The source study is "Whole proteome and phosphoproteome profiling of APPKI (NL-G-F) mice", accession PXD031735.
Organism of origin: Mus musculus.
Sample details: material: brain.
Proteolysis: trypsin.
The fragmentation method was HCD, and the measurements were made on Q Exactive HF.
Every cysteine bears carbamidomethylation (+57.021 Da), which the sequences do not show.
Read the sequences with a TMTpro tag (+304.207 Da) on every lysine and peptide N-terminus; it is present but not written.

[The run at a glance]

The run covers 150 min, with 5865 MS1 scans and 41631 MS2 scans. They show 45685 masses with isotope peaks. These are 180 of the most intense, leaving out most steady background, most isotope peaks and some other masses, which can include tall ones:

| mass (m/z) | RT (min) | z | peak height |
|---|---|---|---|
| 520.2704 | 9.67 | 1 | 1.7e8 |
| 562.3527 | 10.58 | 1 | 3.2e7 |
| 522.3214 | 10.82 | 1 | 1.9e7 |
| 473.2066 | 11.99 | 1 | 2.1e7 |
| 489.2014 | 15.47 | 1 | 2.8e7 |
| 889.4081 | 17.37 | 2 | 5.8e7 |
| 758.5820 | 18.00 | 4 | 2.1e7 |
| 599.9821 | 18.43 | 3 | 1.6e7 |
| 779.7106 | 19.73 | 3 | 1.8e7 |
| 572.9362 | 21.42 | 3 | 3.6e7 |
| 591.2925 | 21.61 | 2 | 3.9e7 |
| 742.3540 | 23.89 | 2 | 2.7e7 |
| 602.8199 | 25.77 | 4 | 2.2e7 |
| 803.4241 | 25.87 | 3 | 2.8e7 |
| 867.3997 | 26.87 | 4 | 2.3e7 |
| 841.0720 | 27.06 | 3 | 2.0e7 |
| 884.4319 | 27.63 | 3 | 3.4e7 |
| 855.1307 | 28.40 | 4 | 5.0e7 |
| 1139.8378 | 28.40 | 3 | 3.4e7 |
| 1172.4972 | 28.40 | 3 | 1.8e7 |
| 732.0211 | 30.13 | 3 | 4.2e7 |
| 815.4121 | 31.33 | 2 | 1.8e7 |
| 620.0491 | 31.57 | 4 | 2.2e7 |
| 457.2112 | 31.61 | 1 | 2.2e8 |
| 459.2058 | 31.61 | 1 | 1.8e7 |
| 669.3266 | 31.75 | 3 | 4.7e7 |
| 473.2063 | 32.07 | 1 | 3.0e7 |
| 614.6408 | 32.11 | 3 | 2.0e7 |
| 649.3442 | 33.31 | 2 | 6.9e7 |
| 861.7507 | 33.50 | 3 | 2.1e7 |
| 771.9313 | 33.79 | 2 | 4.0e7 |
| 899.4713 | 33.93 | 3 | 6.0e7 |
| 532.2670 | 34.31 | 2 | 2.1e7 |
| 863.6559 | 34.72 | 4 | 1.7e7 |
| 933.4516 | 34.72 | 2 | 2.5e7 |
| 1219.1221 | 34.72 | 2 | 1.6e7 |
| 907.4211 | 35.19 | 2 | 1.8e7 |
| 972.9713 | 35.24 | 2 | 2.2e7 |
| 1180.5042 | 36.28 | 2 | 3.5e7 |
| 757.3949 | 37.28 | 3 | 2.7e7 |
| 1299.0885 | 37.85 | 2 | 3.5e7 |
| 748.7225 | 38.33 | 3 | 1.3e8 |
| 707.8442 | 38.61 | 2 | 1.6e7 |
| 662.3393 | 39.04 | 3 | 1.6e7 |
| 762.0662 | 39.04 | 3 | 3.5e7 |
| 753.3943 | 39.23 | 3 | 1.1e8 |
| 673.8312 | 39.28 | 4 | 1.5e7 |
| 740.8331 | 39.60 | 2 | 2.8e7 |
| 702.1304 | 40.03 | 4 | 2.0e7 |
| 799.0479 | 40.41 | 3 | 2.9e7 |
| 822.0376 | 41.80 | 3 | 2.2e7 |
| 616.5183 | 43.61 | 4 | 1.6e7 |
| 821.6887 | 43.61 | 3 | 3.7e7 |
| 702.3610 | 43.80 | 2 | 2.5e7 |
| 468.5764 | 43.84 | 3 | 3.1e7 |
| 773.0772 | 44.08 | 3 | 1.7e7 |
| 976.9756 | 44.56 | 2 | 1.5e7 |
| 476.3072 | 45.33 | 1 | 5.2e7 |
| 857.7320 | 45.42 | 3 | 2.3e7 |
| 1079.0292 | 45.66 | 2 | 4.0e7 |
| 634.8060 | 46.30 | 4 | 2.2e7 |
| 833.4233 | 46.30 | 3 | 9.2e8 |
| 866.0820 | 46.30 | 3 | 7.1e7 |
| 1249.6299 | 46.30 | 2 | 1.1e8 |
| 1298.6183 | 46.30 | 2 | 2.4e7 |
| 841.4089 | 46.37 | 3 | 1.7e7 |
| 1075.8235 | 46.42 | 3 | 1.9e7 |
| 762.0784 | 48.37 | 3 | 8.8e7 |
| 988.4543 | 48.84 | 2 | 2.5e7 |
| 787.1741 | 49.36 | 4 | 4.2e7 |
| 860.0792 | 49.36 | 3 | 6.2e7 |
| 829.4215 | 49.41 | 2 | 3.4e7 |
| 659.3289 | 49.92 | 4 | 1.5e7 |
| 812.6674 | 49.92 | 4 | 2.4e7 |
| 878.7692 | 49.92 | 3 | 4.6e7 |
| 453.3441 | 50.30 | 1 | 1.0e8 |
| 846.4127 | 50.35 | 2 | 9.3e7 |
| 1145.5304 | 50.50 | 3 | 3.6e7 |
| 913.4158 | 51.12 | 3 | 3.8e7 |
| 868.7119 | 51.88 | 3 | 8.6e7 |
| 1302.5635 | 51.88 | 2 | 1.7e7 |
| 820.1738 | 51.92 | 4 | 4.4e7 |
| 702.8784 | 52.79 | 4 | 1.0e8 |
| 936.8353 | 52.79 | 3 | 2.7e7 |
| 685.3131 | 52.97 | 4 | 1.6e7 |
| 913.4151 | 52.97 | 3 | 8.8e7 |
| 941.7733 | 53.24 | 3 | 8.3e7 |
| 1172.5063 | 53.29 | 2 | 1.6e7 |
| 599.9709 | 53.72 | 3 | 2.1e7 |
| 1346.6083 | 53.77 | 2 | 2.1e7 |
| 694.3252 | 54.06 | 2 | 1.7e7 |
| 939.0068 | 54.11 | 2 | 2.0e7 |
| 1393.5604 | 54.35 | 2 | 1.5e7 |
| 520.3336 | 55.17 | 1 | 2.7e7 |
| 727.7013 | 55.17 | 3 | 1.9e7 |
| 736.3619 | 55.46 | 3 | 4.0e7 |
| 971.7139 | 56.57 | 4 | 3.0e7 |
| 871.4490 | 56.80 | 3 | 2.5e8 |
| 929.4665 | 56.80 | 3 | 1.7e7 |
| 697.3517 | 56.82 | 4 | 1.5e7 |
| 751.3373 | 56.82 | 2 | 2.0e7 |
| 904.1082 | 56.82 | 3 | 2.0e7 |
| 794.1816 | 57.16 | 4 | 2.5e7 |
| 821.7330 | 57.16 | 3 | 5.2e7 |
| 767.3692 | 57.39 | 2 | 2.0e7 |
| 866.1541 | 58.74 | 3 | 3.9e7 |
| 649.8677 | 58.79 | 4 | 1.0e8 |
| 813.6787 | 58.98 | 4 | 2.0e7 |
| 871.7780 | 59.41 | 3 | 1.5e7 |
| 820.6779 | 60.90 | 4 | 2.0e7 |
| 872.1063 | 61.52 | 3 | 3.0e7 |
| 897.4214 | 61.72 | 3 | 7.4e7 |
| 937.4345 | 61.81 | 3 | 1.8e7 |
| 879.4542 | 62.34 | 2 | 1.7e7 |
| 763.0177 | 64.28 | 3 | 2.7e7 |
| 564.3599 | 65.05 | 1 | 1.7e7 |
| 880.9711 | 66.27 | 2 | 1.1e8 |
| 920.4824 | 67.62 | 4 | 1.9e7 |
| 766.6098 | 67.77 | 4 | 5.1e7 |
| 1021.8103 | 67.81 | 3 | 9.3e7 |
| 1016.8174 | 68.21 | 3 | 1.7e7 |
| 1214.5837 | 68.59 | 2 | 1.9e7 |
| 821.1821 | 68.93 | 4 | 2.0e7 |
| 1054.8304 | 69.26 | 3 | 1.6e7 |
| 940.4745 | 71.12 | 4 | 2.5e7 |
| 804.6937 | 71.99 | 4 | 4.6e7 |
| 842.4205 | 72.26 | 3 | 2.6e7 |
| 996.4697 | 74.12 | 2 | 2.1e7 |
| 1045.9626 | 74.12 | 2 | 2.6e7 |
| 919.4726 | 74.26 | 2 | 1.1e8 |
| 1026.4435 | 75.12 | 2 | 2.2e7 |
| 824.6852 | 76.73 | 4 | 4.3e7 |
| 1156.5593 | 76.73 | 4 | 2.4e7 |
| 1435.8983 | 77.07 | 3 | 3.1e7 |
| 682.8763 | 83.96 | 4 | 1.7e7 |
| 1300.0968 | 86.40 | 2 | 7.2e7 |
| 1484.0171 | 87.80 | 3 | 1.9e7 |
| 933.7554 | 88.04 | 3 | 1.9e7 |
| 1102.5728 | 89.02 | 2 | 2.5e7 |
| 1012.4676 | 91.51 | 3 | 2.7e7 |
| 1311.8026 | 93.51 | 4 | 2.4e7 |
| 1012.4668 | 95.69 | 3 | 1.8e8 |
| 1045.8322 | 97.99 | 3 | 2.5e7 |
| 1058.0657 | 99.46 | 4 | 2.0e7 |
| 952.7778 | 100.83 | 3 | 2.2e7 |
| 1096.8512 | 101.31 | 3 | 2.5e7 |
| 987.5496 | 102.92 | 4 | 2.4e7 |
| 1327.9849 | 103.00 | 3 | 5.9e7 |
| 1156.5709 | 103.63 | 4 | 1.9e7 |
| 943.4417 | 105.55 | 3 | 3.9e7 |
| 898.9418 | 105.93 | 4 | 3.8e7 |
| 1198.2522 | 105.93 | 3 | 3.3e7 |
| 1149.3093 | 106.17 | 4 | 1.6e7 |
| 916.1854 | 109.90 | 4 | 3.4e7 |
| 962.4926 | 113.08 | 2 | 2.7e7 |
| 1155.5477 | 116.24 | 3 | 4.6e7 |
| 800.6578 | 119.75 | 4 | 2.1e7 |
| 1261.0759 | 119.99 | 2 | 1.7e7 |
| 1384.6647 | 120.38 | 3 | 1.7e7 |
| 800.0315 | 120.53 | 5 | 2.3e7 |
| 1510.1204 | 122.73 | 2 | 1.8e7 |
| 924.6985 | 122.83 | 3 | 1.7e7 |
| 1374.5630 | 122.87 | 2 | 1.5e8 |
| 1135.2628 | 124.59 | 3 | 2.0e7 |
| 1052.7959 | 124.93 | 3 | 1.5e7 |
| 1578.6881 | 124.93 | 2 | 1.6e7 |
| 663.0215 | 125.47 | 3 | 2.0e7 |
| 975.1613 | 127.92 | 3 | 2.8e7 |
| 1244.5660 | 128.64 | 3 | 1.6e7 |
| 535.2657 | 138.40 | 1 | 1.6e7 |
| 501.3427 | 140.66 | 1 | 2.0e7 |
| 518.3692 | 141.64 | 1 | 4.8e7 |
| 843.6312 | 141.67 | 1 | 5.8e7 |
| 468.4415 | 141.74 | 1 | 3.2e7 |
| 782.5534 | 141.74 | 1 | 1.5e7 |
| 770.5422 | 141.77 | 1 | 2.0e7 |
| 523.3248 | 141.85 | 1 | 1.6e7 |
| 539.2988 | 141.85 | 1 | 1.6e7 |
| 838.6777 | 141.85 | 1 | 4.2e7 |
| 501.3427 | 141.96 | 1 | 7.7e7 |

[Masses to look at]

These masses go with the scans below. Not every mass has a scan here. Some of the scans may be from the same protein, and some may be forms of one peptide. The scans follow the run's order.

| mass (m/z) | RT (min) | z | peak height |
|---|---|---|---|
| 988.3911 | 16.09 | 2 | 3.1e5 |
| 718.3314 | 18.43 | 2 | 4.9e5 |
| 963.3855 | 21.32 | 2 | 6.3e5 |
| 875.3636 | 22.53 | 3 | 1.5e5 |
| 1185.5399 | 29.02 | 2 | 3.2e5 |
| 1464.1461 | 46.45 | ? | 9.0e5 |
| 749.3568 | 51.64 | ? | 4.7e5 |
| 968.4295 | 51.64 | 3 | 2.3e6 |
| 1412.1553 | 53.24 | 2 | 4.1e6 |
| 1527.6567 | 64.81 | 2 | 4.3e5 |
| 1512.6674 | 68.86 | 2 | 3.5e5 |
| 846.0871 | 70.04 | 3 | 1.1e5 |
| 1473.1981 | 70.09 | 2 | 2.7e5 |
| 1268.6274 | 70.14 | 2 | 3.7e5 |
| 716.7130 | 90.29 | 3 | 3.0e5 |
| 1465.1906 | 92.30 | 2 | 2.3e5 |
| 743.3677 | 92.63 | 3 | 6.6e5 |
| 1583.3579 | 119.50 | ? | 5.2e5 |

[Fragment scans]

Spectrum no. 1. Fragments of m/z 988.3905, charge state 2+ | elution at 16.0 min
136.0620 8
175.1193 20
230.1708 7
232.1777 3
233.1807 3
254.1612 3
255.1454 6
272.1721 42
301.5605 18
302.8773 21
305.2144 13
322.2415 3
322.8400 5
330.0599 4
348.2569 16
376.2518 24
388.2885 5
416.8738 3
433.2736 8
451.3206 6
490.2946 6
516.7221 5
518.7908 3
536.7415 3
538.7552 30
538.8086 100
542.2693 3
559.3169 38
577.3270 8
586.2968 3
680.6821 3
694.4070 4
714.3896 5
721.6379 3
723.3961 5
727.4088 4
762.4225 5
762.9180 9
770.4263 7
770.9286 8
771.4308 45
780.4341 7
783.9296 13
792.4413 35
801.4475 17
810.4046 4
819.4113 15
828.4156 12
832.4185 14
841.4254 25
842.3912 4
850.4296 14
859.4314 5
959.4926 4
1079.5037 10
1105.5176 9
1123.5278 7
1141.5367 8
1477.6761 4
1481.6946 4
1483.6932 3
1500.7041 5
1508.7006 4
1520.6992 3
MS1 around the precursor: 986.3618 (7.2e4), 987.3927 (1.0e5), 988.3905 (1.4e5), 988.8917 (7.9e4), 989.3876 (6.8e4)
Likeliest peptide: AGGS[Phospho]PASY[Phospho]HGSTS[Phospho]PR (confidence 0.55); or AGGSPAS[Phospho]Y[Phospho]HGSTS[Phospho]PR (confidence 0.20); or AGGS[Phospho]PAS[Phospho]YHGSTS[Phospho]PR (confidence 0.10); or none of these (confidence 0.15)
Localization is not certain.
Ion assignments, taking the likeliest candidate: y1 at 175.1193 | y2 at 272.1721 | b1 at 376.2518 | b2 at 433.2736 | b3 at 490.2946 | y2-H2O at 254.1612 | y2-NH3 at 255.1454 | y6-H3PO4 at 586.2968 | b4-H3PO4 at 559.3169 | b6-H3PO4 at 727.4088 | a1 at 348.2569 | intact tag at 305.2144

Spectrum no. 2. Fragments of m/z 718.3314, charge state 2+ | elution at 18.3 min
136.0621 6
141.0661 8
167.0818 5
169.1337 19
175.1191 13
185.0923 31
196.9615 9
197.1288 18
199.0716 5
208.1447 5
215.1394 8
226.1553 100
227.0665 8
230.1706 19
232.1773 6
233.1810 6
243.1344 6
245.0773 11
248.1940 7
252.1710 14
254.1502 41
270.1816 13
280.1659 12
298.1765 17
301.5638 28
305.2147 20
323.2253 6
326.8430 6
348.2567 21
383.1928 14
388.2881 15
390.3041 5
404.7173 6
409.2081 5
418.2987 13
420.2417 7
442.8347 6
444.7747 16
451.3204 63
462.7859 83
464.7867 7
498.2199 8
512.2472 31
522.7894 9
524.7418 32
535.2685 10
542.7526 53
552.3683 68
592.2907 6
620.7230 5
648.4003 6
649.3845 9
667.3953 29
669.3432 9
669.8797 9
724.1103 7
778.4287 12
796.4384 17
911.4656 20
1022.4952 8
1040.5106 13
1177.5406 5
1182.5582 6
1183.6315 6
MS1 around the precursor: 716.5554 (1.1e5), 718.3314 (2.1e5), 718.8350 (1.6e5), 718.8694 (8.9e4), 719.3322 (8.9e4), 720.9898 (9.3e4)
Likeliest peptide: LSS[Phospho]HDYSSR (confidence 0.45); or LS[Phospho]SHDYSSR (confidence 0.40); or none of these (confidence 0.15)
Localization is not certain.
Ion assignments, taking the likeliest candidate: y1 at 175.1191 | y4 at 512.2472 | b1 at 418.2987 | a1 at 390.3041 | precursor-H3PO4 2+ at 669.3432 | intact tag at 305.2147

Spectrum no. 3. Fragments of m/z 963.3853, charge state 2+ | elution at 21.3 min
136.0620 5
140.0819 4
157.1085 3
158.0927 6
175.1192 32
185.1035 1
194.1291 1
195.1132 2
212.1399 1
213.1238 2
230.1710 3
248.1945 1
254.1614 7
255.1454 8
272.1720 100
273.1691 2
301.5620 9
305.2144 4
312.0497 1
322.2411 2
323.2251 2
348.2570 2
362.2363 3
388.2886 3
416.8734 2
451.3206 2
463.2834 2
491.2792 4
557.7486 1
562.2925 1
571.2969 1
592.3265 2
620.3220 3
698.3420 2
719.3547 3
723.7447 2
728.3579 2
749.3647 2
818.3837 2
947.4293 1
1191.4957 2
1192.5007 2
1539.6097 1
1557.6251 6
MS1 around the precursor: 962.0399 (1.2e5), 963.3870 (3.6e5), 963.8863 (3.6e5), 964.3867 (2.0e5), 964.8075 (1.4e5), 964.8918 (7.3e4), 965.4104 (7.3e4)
Likeliest peptide: GEEES[Phospho]EEDSYDPR (confidence 0.95)
Ion assignments: y1 at 175.1192 | y2 at 272.1720 | b1 at 362.2363 | b2 at 491.2792 | b3 at 620.3220 | b4 at 749.3647 | y1-H2O at 157.1085 | y1-NH3 at 158.0927 | y2-H2O at 254.1614 | y2-NH3 at 255.1454 | b5-H3PO4 at 818.3837 | b6-H3PO4 at 947.4293 | b8-H3PO4 at 1191.4957 | a2 at 463.2834 | a3 at 592.3265 | intact tag at 305.2144 | b8-H3PO4 isotope at 1192.5007

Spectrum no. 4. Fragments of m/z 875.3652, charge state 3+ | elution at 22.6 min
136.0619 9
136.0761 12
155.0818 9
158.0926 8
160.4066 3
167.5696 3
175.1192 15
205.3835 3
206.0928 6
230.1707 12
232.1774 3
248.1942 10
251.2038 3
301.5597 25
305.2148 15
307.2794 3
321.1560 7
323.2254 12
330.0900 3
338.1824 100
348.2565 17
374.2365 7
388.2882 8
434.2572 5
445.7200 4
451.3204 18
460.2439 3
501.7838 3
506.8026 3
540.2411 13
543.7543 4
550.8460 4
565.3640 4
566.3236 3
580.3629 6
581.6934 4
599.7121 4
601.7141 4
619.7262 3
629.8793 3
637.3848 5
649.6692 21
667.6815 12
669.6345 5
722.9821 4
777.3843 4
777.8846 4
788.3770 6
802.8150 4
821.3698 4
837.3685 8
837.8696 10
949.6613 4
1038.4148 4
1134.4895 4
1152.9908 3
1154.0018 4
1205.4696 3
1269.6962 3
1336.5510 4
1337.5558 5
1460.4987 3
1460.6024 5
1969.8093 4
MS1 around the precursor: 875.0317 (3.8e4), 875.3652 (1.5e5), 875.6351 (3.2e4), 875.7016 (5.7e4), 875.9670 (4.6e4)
Likeliest peptide: S[Phospho]M[Oxidation]ESN[Deamidated]GRPSTHYYGDSDYR with an M+1 precursor (confidence 0.75); or none of these (confidence 0.25)
Ion assignments: y1 at 175.1192 | y2 at 338.1824 | y4 at 540.2411 | y8 at 1038.4148 | y12 at 1460.6024 | y14 2+ at 837.3685 | y1-NH3 at 158.0926 | y2-NH3 at 321.1560 | Imm-Y at 136.0761 | intact tag at 305.2148 | y14 2+ isotope at 837.8696

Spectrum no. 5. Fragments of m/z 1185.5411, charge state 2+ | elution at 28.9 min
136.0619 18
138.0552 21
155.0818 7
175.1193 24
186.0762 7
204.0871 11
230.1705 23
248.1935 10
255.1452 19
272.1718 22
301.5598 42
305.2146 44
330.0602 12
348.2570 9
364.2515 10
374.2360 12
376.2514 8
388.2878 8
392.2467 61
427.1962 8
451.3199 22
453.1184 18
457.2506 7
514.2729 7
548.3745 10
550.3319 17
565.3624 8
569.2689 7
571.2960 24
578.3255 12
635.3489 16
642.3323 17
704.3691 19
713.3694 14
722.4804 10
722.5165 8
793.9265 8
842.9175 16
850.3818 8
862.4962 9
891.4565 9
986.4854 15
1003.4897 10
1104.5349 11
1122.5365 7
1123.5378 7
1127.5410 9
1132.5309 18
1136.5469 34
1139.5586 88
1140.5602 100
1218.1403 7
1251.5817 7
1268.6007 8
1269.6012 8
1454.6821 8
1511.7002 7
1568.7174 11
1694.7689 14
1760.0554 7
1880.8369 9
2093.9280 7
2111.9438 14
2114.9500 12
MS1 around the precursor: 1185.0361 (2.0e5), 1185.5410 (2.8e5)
Likeliest peptide: SWGS[Phospho]GGGQEPGGSQAAGGGQPR with an M+1 precursor (confidence 0.99)
Ion assignments: y1 at 175.1193 | y2 at 272.1718 | y4 at 457.2506 | y5 at 514.2729 | y6 at 571.2960 | y7 at 642.3323 | y8 at 713.3694 | y13 at 1139.5586 | y14 at 1268.6007 | b1 at 392.2467 | b2 at 578.3255 | b3 at 635.3489 | y2-NH3 at 255.1452 | y13-NH3 at 1122.5365 | y14-NH3 at 1251.5817 | b4-H3PO4 at 704.3691 | b8-H3PO4 at 1003.4897 | b9-H3PO4 at 1132.5309 | a1 at 364.2515 | a2 at 550.3319 | internal PGGSQ at 427.1962 | intact tag at 305.2146 | y13-NH3 isotope at 1123.5378 | y13 isotope at 1140.5602 | y14 isotope at 1269.6012

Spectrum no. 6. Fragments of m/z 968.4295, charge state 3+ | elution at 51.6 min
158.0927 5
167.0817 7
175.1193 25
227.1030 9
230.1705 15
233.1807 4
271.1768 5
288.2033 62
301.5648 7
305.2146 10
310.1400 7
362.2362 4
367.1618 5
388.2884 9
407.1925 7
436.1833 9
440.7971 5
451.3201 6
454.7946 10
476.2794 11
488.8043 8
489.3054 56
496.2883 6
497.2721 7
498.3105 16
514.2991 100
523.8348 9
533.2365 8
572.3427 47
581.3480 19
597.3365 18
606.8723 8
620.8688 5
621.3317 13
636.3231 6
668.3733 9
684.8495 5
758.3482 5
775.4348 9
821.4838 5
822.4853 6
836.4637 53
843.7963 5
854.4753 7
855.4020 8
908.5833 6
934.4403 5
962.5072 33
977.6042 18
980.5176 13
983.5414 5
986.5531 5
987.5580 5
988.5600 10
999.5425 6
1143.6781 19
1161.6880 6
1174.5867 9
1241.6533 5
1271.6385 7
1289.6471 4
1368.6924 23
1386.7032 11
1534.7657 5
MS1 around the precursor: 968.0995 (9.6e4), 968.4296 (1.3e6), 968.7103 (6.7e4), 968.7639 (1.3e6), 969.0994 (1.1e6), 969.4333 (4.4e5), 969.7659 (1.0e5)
Likeliest peptide: GNKS[Phospho]PS[Phospho]PPPDGS[Phospho]PAAT[Phospho]PEIR (confidence 0.80); or none of these (confidence 0.20)
Ion assignments: y1 at 175.1193 | y2 at 288.2033 | y4 at 514.2991 | y8 at 934.4403 | b1 at 362.2362 | b2 at 476.2794 | b3 at 908.5833 | b3 2+ at 454.7946 | y1-NH3 at 158.0927 | y2-NH3 at 271.1768 | y4-H2O at 496.2883 | y4-NH3 at 497.2721 | y5-H3PO4 at 597.3365 | y6-H3PO4 at 668.3733 | y8-H3PO4 at 836.4637 | b4-H3PO4 at 977.6042 | b4-H3PO4 2+ at 489.3054 | b6-H3PO4 at 1241.6533 | b6-H3PO4 2+ at 621.3317 | internal PE at 227.1030 | internal PPD at 310.1400 | internal PPDG at 367.1618 | internal PPPD at 407.1925 | intact tag at 305.2146

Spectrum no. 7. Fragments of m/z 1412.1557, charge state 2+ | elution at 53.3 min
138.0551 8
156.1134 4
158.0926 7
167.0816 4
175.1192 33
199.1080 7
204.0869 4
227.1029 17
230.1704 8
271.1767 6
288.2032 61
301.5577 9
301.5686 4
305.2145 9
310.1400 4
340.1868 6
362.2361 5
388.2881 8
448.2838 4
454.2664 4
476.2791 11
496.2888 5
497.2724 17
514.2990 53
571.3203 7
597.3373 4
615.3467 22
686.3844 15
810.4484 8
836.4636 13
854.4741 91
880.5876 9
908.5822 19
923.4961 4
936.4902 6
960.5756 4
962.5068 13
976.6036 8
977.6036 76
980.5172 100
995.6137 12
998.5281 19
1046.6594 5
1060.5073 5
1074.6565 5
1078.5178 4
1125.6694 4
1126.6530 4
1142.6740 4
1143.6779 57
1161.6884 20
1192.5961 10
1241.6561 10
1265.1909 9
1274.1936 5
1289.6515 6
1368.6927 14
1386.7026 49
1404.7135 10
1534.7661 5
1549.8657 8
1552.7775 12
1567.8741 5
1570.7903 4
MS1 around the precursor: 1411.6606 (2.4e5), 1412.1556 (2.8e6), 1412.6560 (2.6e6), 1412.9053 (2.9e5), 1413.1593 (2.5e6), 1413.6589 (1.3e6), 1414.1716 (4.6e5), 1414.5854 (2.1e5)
Likeliest peptide: unassigned

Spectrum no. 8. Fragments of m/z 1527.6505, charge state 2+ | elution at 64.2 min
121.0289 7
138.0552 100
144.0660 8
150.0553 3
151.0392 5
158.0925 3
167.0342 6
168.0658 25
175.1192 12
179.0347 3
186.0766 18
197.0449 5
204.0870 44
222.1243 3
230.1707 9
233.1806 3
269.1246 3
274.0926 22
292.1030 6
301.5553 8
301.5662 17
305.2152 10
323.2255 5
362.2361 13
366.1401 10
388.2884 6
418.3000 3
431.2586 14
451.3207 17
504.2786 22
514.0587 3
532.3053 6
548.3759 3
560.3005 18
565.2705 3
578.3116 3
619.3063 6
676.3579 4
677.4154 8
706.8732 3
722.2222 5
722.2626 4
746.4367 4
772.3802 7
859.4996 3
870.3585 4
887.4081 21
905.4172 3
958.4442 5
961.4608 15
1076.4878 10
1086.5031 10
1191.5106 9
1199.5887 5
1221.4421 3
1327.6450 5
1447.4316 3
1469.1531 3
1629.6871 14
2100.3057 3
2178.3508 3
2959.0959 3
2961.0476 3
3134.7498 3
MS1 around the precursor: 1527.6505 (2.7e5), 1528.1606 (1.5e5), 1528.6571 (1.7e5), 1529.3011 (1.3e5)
Likeliest peptide: GS[Phospho]EPDDAQLQPPEDDDVNEDTVER (confidence 0.99)
Ion assignments: y1 at 175.1192 | y4 at 504.2786 | y5 at 619.3063 | y8 at 961.4608 | y9 at 1076.4878 | y10 at 1191.5106 | y14 at 1629.6871 | b1 at 362.2361 | b5 at 870.3585 | y1-NH3 at 158.0925 | b2-H3PO4 at 431.2586 | b3-H3PO4 at 560.3005 | b5-H3PO4 at 772.3802 | b6-H3PO4 at 887.4081 | b7-H3PO4 at 958.4442 | b8-H3PO4 at 1086.5031 | b9-H3PO4 at 1199.5887 | b10-H3PO4 at 1327.6450 | intact tag at 305.2152

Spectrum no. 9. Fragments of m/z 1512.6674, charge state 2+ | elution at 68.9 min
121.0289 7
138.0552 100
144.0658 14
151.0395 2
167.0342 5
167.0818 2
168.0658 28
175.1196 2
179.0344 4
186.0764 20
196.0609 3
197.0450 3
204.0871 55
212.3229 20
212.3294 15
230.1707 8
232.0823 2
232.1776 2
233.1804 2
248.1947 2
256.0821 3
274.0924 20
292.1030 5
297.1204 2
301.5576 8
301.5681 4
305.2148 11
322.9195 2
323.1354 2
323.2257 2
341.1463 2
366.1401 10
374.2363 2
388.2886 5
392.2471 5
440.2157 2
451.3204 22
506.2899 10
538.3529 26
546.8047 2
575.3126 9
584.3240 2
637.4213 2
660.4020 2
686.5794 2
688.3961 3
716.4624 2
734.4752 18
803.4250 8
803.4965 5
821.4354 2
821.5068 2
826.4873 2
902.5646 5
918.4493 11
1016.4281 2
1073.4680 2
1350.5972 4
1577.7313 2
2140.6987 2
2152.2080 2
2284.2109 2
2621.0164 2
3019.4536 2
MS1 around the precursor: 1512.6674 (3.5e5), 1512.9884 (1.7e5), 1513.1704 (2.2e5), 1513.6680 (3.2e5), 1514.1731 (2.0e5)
Likeliest peptide: SNS[Phospho]LDDSTEDVQSM[Oxidation]DVS[Phospho]PVSK (confidence 0.95)
Ion assignments: y1 at 451.3204 | y2 at 538.3529 | y3 at 637.4213 | y4 at 734.4752 | b1 at 392.2471 | b2 at 506.2899 | b6 at 1016.4281 | y4-H2O at 716.4624 | y5-H3PO4 at 803.4965 | y6-H3PO4 at 902.5646 | b3-H3PO4 at 575.3126 | b4-H3PO4 at 688.3961 | b5-H3PO4 at 803.4250 | b6-H3PO4 at 918.4493 | b10-H3PO4 at 1350.5972 | b12-H3PO4 at 1577.7313 | intact tag at 305.2148

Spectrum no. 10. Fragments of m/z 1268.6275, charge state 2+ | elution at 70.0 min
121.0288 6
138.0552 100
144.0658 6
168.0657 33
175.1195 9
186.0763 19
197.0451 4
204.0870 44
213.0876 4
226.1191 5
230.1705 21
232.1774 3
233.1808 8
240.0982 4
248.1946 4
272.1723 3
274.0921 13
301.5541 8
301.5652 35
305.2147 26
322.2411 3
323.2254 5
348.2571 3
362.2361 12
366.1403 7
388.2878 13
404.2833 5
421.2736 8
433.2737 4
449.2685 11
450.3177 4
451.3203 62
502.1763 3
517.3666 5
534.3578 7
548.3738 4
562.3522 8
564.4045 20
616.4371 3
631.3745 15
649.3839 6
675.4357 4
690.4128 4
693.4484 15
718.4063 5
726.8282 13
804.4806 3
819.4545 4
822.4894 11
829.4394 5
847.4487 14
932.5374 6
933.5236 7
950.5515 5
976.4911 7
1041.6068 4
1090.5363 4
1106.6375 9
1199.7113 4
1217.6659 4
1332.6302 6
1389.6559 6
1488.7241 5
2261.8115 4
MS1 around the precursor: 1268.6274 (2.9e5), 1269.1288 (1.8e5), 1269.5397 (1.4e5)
Likeliest peptide: GSLSS[Phospho]EENNQGVQEELK (confidence 0.95); or GSLS[Phospho]SEENNQGVQEELK (confidence 0.05)
Localization is not certain.
Ion assignments, taking the likeliest candidate: y1 at 451.3203 | y2 at 564.4045 | y3 at 693.4484 | y4 at 822.4894 | y5 at 950.5515 | y7 at 1106.6375 | b1 at 362.2361 | b2 at 449.2685 | b3 at 562.3522 | b4 at 649.3839 | y3-H2O at 675.4357 | y4-H2O at 804.4806 | y5-H2O at 932.5374 | y5-NH3 at 933.5236 | y8-NH3 at 1217.6659 | b4-H2O at 631.3745 | b5-H3PO4 at 718.4063 | b6-H3PO4 at 847.4487 | b7-H3PO4 at 976.4911 | b8-H3PO4 at 1090.5363 | b10-H3PO4 at 1332.6302 | b11-H3PO4 at 1389.6559 | b12-H3PO4 at 1488.7241 | a2 at 421.2736 | a3 at 534.3578 | intact tag at 305.2147

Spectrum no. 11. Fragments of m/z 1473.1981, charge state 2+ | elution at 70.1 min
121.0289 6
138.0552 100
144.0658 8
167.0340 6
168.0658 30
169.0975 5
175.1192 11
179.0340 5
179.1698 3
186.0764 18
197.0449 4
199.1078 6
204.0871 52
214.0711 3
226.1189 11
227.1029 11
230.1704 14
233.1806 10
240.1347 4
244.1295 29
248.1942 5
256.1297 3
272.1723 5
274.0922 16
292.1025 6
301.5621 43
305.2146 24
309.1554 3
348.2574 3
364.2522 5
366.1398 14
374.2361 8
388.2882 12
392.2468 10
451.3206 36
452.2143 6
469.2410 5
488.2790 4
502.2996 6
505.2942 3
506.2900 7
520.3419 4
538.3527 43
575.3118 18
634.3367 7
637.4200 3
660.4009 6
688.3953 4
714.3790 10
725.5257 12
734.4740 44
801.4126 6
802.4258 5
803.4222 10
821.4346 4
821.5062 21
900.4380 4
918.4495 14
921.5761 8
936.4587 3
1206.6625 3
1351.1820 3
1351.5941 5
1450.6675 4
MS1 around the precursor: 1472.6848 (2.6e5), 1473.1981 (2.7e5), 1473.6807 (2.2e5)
Likeliest peptide: SNS[Phospho]LDDSTEDVQSM[Oxidation]DVSPVSK with an M+1 precursor (confidence 0.40); or SNSLDDSTEDVQS[Phospho]M[Oxidation]DVSPVSK with an M+1 precursor (confidence 0.30); or SNSLDDS[Phospho]TEDVQSM[Oxidation]DVSPVSK with an M+1 precursor (confidence 0.10); or none of these (confidence 0.20)
Localization is not certain.
Ion assignments, taking the likeliest candidate: y1 at 451.3206 | y2 at 538.3527 | y3 at 637.4200 | y4 at 734.4740 | y5 at 821.5062 | b1 at 392.2468 | b2 at 506.2900 | y2-H2O at 520.3419 | b2-H2O at 488.2790 | b3-H3PO4 at 575.3118 | b4-H3PO4 at 688.3953 | b5-H3PO4 at 803.4222 | b6-H3PO4 at 918.4495 | a1 at 364.2522 | intact tag at 305.2146

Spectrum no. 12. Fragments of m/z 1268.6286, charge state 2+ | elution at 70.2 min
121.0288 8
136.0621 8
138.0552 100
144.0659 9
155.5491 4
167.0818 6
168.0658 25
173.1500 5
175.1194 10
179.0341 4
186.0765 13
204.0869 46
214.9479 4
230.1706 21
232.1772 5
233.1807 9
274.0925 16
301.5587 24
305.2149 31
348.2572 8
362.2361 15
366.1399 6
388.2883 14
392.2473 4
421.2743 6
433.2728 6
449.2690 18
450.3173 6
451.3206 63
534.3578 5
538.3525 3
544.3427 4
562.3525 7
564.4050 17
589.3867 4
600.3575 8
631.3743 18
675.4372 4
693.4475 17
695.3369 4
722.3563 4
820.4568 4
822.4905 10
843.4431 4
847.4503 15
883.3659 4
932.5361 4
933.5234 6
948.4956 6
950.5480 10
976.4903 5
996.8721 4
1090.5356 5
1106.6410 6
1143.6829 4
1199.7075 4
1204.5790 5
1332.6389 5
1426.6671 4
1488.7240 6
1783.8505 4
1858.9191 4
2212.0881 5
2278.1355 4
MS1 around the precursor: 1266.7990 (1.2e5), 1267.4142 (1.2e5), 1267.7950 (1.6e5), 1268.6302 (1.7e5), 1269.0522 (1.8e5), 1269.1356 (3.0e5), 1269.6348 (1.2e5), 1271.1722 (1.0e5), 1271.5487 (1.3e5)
The same precursor as scan 10 and at about the same time. A modification may sit on another residue here, which would move the fragments between the two sites. Shared peaks include scan 10's b2, b3, y1, y2, y3, y4, y5 and y7.
Likeliest peptide: GSLS[Phospho]SEENNQGVQEELK (confidence 0.80); or GSLSS[Phospho]EENNQGVQEELK (confidence 0.20)
Localization is not certain.
Ion assignments, taking the likeliest candidate: y1 at 451.3206 | y2 at 564.4050 | y3 at 693.4475 | y4 at 822.4905 | y5 at 950.5480 | y7 at 1106.6410 | b1 at 362.2361 | b2 at 449.2690 | b3 at 562.3525 | y3-H2O at 675.4372 | y5-H2O at 932.5361 | y5-NH3 at 933.5234 | b3-H2O at 544.3427 | b4-H3PO4 at 631.3743 | b6-H3PO4 at 847.4503 | b7-H3PO4 at 976.4903 | b8-H3PO4 at 1090.5356 | b9-H3PO4 at 1204.5790 | b10-H3PO4 at 1332.6389 | b12-H3PO4 at 1488.7240 | a2 at 421.2743 | a3 at 534.3578 | intact tag at 305.2149

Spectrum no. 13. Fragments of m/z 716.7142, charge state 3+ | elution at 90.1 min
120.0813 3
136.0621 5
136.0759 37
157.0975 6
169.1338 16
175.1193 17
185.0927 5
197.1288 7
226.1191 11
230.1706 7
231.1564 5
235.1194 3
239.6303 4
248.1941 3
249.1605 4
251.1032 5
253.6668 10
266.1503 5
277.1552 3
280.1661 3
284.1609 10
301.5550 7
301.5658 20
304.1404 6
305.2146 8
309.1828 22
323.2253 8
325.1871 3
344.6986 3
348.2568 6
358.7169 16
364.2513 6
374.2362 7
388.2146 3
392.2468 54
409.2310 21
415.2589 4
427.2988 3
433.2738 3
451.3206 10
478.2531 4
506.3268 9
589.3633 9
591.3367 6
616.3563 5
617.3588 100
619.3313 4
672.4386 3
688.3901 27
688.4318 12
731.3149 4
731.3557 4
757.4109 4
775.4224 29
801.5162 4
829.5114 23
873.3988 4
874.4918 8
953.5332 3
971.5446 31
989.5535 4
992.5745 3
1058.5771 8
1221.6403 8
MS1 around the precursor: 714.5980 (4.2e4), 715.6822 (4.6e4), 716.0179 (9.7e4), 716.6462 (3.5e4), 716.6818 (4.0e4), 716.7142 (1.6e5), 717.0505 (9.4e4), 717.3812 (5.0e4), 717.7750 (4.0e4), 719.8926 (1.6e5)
Likeliest peptide: SPQVLYSPVSPLS[Phospho]PHR (confidence 0.99)
Ion assignments: y1 at 175.1193 | y3 at 409.2310 | y7 at 873.3988 | b1 at 392.2468 | b3 at 617.3588 | b5 at 829.5114 | b6 at 992.5745 | y4-H3PO4 at 478.2531 | y4-H3PO4 2+ at 239.6303 | y5-H3PO4 at 591.3367 | y6-H3PO4 at 688.3901 | y6-H3PO4 2+ at 344.6986 | y7-H3PO4 at 775.4224 | y7-H3PO4 2+ at 388.2146 | y8-H3PO4 at 874.4918 | y9-H3PO4 at 971.5446 | y10-H3PO4 at 1058.5771 | y11-H3PO4 at 1221.6403 | a1 at 364.2513 | a3 at 589.3633 | a5 at 801.5162 | internal SP-CO at 157.0975 | internal PV-CO at 169.1338 | internal SP at 185.0927 | internal PV at 197.1288 | internal PQ at 226.1191 | internal PH at 235.1194 | internal LY-CO at 249.1605 | internal YS at 251.1032 | internal SPV-H2O at 266.1503 | internal LY at 277.1552 | internal SPV at 284.1609 | internal PQV at 325.1871 | Imm-Y at 136.0759 | intact tag at 305.2146

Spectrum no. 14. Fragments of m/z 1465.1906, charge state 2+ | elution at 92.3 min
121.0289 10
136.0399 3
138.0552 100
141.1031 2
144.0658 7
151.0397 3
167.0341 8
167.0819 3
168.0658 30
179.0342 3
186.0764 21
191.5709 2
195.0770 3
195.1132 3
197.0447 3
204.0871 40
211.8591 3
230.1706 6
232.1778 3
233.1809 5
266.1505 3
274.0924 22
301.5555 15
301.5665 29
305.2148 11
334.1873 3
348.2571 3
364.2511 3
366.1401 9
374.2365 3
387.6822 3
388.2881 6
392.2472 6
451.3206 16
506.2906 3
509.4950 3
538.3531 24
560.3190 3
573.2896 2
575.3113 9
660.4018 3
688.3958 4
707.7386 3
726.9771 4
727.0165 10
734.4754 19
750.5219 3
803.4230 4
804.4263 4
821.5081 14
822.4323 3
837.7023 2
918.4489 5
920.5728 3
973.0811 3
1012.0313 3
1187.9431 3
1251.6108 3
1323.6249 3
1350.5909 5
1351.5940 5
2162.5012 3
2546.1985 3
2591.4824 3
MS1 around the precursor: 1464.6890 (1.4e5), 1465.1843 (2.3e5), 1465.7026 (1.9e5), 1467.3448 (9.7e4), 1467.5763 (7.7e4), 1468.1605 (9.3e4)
Likeliest peptide: SNS[Phospho]LDDSTEDVQSMDVSPVSK with an M+1 precursor (confidence 0.95)
Ion assignments: y1 at 451.3206 | y2 at 538.3531 | y4 at 734.4754 | y5 at 821.5081 | y6 at 920.5728 | b1 at 392.2472 | b2 at 506.2906 | b3-H3PO4 at 575.3113 | b4-H3PO4 at 688.3958 | b5-H3PO4 at 803.4230 | b6-H3PO4 at 918.4489 | b10-H3PO4 at 1350.5909 | a1 at 364.2511 | intact tag at 305.2148 | b5-H3PO4 isotope at 804.4263 | b10-H3PO4 isotope at 1351.5940

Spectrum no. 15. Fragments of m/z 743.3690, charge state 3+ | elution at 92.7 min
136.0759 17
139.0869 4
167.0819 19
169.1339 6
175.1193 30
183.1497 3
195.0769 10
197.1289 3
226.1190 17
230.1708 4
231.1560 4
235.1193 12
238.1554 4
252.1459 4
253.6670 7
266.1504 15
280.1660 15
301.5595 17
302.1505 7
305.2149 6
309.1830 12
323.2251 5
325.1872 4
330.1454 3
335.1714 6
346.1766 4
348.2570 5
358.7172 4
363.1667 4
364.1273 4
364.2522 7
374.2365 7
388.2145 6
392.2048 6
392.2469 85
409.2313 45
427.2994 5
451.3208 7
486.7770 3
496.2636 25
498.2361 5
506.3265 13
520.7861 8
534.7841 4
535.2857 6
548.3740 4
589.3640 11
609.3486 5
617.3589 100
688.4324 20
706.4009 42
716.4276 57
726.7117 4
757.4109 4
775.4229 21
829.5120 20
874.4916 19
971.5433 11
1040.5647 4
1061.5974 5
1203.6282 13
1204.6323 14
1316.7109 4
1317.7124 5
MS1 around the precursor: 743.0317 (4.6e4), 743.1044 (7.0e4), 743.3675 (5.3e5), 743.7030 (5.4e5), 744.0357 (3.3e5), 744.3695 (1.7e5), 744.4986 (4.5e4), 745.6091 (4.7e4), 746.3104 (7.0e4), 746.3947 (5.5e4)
Compared with scan 13, this peptide measures about 79.96 Da heavier. Recurring here: that scan's b1, b3, b5, y1 and y3.
Likeliest peptide: SPQVLYS[Phospho]PVS[Phospho]PLSPHR (confidence 0.98)
Ion assignments: y1 at 175.1193 | y3 at 409.2313 | y4 at 496.2636 | y5 at 609.3486 | y6 at 706.4009 | b1 at 392.2469 | b3 at 617.3589 | b4 at 716.4276 | b5 at 829.5120 | y3-NH3 at 392.2048 | y7-H3PO4 at 775.4229 | y7-H3PO4 2+ at 388.2145 | y8-H3PO4 at 874.4916 | y9-H3PO4 at 971.5433 | b7-H3PO4 at 1061.5974 | a1 at 364.2522 | a3 at 589.3640 | a4 at 688.4324 | internal PV-CO at 169.1339 | internal PV at 197.1289 | internal PQ at 226.1190 | internal PH at 235.1193 | internal PQV at 325.1872 | internal S[Phospho]PV at 364.1273 | Imm-Y at 136.0759 | intact tag at 305.2149

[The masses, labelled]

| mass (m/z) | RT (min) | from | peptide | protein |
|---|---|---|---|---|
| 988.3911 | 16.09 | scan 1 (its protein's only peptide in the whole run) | AGGS[Phospho]PASY[Phospho]HGSTS[Phospho]PR (site uncertain) | Epn2 (rests on one peptide) |
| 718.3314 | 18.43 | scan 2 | LSS[Phospho]HDYSSR (site uncertain) | Bsn |
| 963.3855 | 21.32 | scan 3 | GEEES[Phospho]EEDSYDPR | Bsn |
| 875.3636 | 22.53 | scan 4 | S[Phospho]M[Oxidation]ESN[Deamidated]GRPSTHYYGDSDYR with an M+1 precursor (uncertain) | Bsn, if the peptide is right |
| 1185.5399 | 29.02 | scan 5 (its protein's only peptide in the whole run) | SWGS[Phospho]GGGQEPGGSQAAGGGQPR with an M+1 precursor | Rell2 (rests on one peptide) |
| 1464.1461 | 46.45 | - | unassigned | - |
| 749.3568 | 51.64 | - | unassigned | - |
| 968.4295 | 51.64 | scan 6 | GNKS[Phospho]PS[Phospho]PPPDGS[Phospho]PAAT[Phospho]PEIR (uncertain) | Bin1, if the peptide is right |
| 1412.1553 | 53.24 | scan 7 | unassigned | - |
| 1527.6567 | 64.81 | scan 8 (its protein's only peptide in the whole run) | GS[Phospho]EPDDAQLQPPEDDDVNEDTVER | Rell2 (rests on one peptide) |
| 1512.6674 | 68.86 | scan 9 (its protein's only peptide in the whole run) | SNS[Phospho]LDDSTEDVQSM[Oxidation]DVS[Phospho]PVSK | Map7d2 (rests on one peptide) |
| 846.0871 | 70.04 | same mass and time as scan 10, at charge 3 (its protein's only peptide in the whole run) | GSLSS[Phospho]EENNQGVQEELK (site uncertain) | Myrip (rests on one peptide) |
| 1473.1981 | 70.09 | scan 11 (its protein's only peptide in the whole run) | SNS[Phospho]LDDSTEDVQSM[Oxidation]DVSPVSK with an M+1 precursor (only a guess) | Map7d2, if the peptide is right (rests on one peptide) |
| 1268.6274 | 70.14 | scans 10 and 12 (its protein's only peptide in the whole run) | GSLSS[Phospho]EENNQGVQEELK (site uncertain) | Myrip (rests on one peptide) |
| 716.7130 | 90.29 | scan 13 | SPQVLYSPVSPLS[Phospho]PHR | Bsn |
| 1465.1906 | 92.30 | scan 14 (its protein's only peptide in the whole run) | SNS[Phospho]LDDSTEDVQSMDVSPVSK with an M+1 precursor | Map7d2 (rests on one peptide) |
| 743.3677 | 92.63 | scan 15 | SPQVLYS[Phospho]PVS[Phospho]PLSPHR | Bsn |
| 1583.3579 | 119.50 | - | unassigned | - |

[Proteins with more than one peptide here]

- Scans 2, 3, 13 and 15: 3 peptides of Protein bassoon (Bsn, O88737). These scans cover residues 2799-2814, 3297-3309 and 3464-3472 of its 3942 residues. Scan 4 may belong here too.
- Scans 5 and 8: 2 peptides of RELT-like protein 2 (Rell2, Q8BRJ3). These scans cover residues 51-74 and 192-213 of its 303 residues.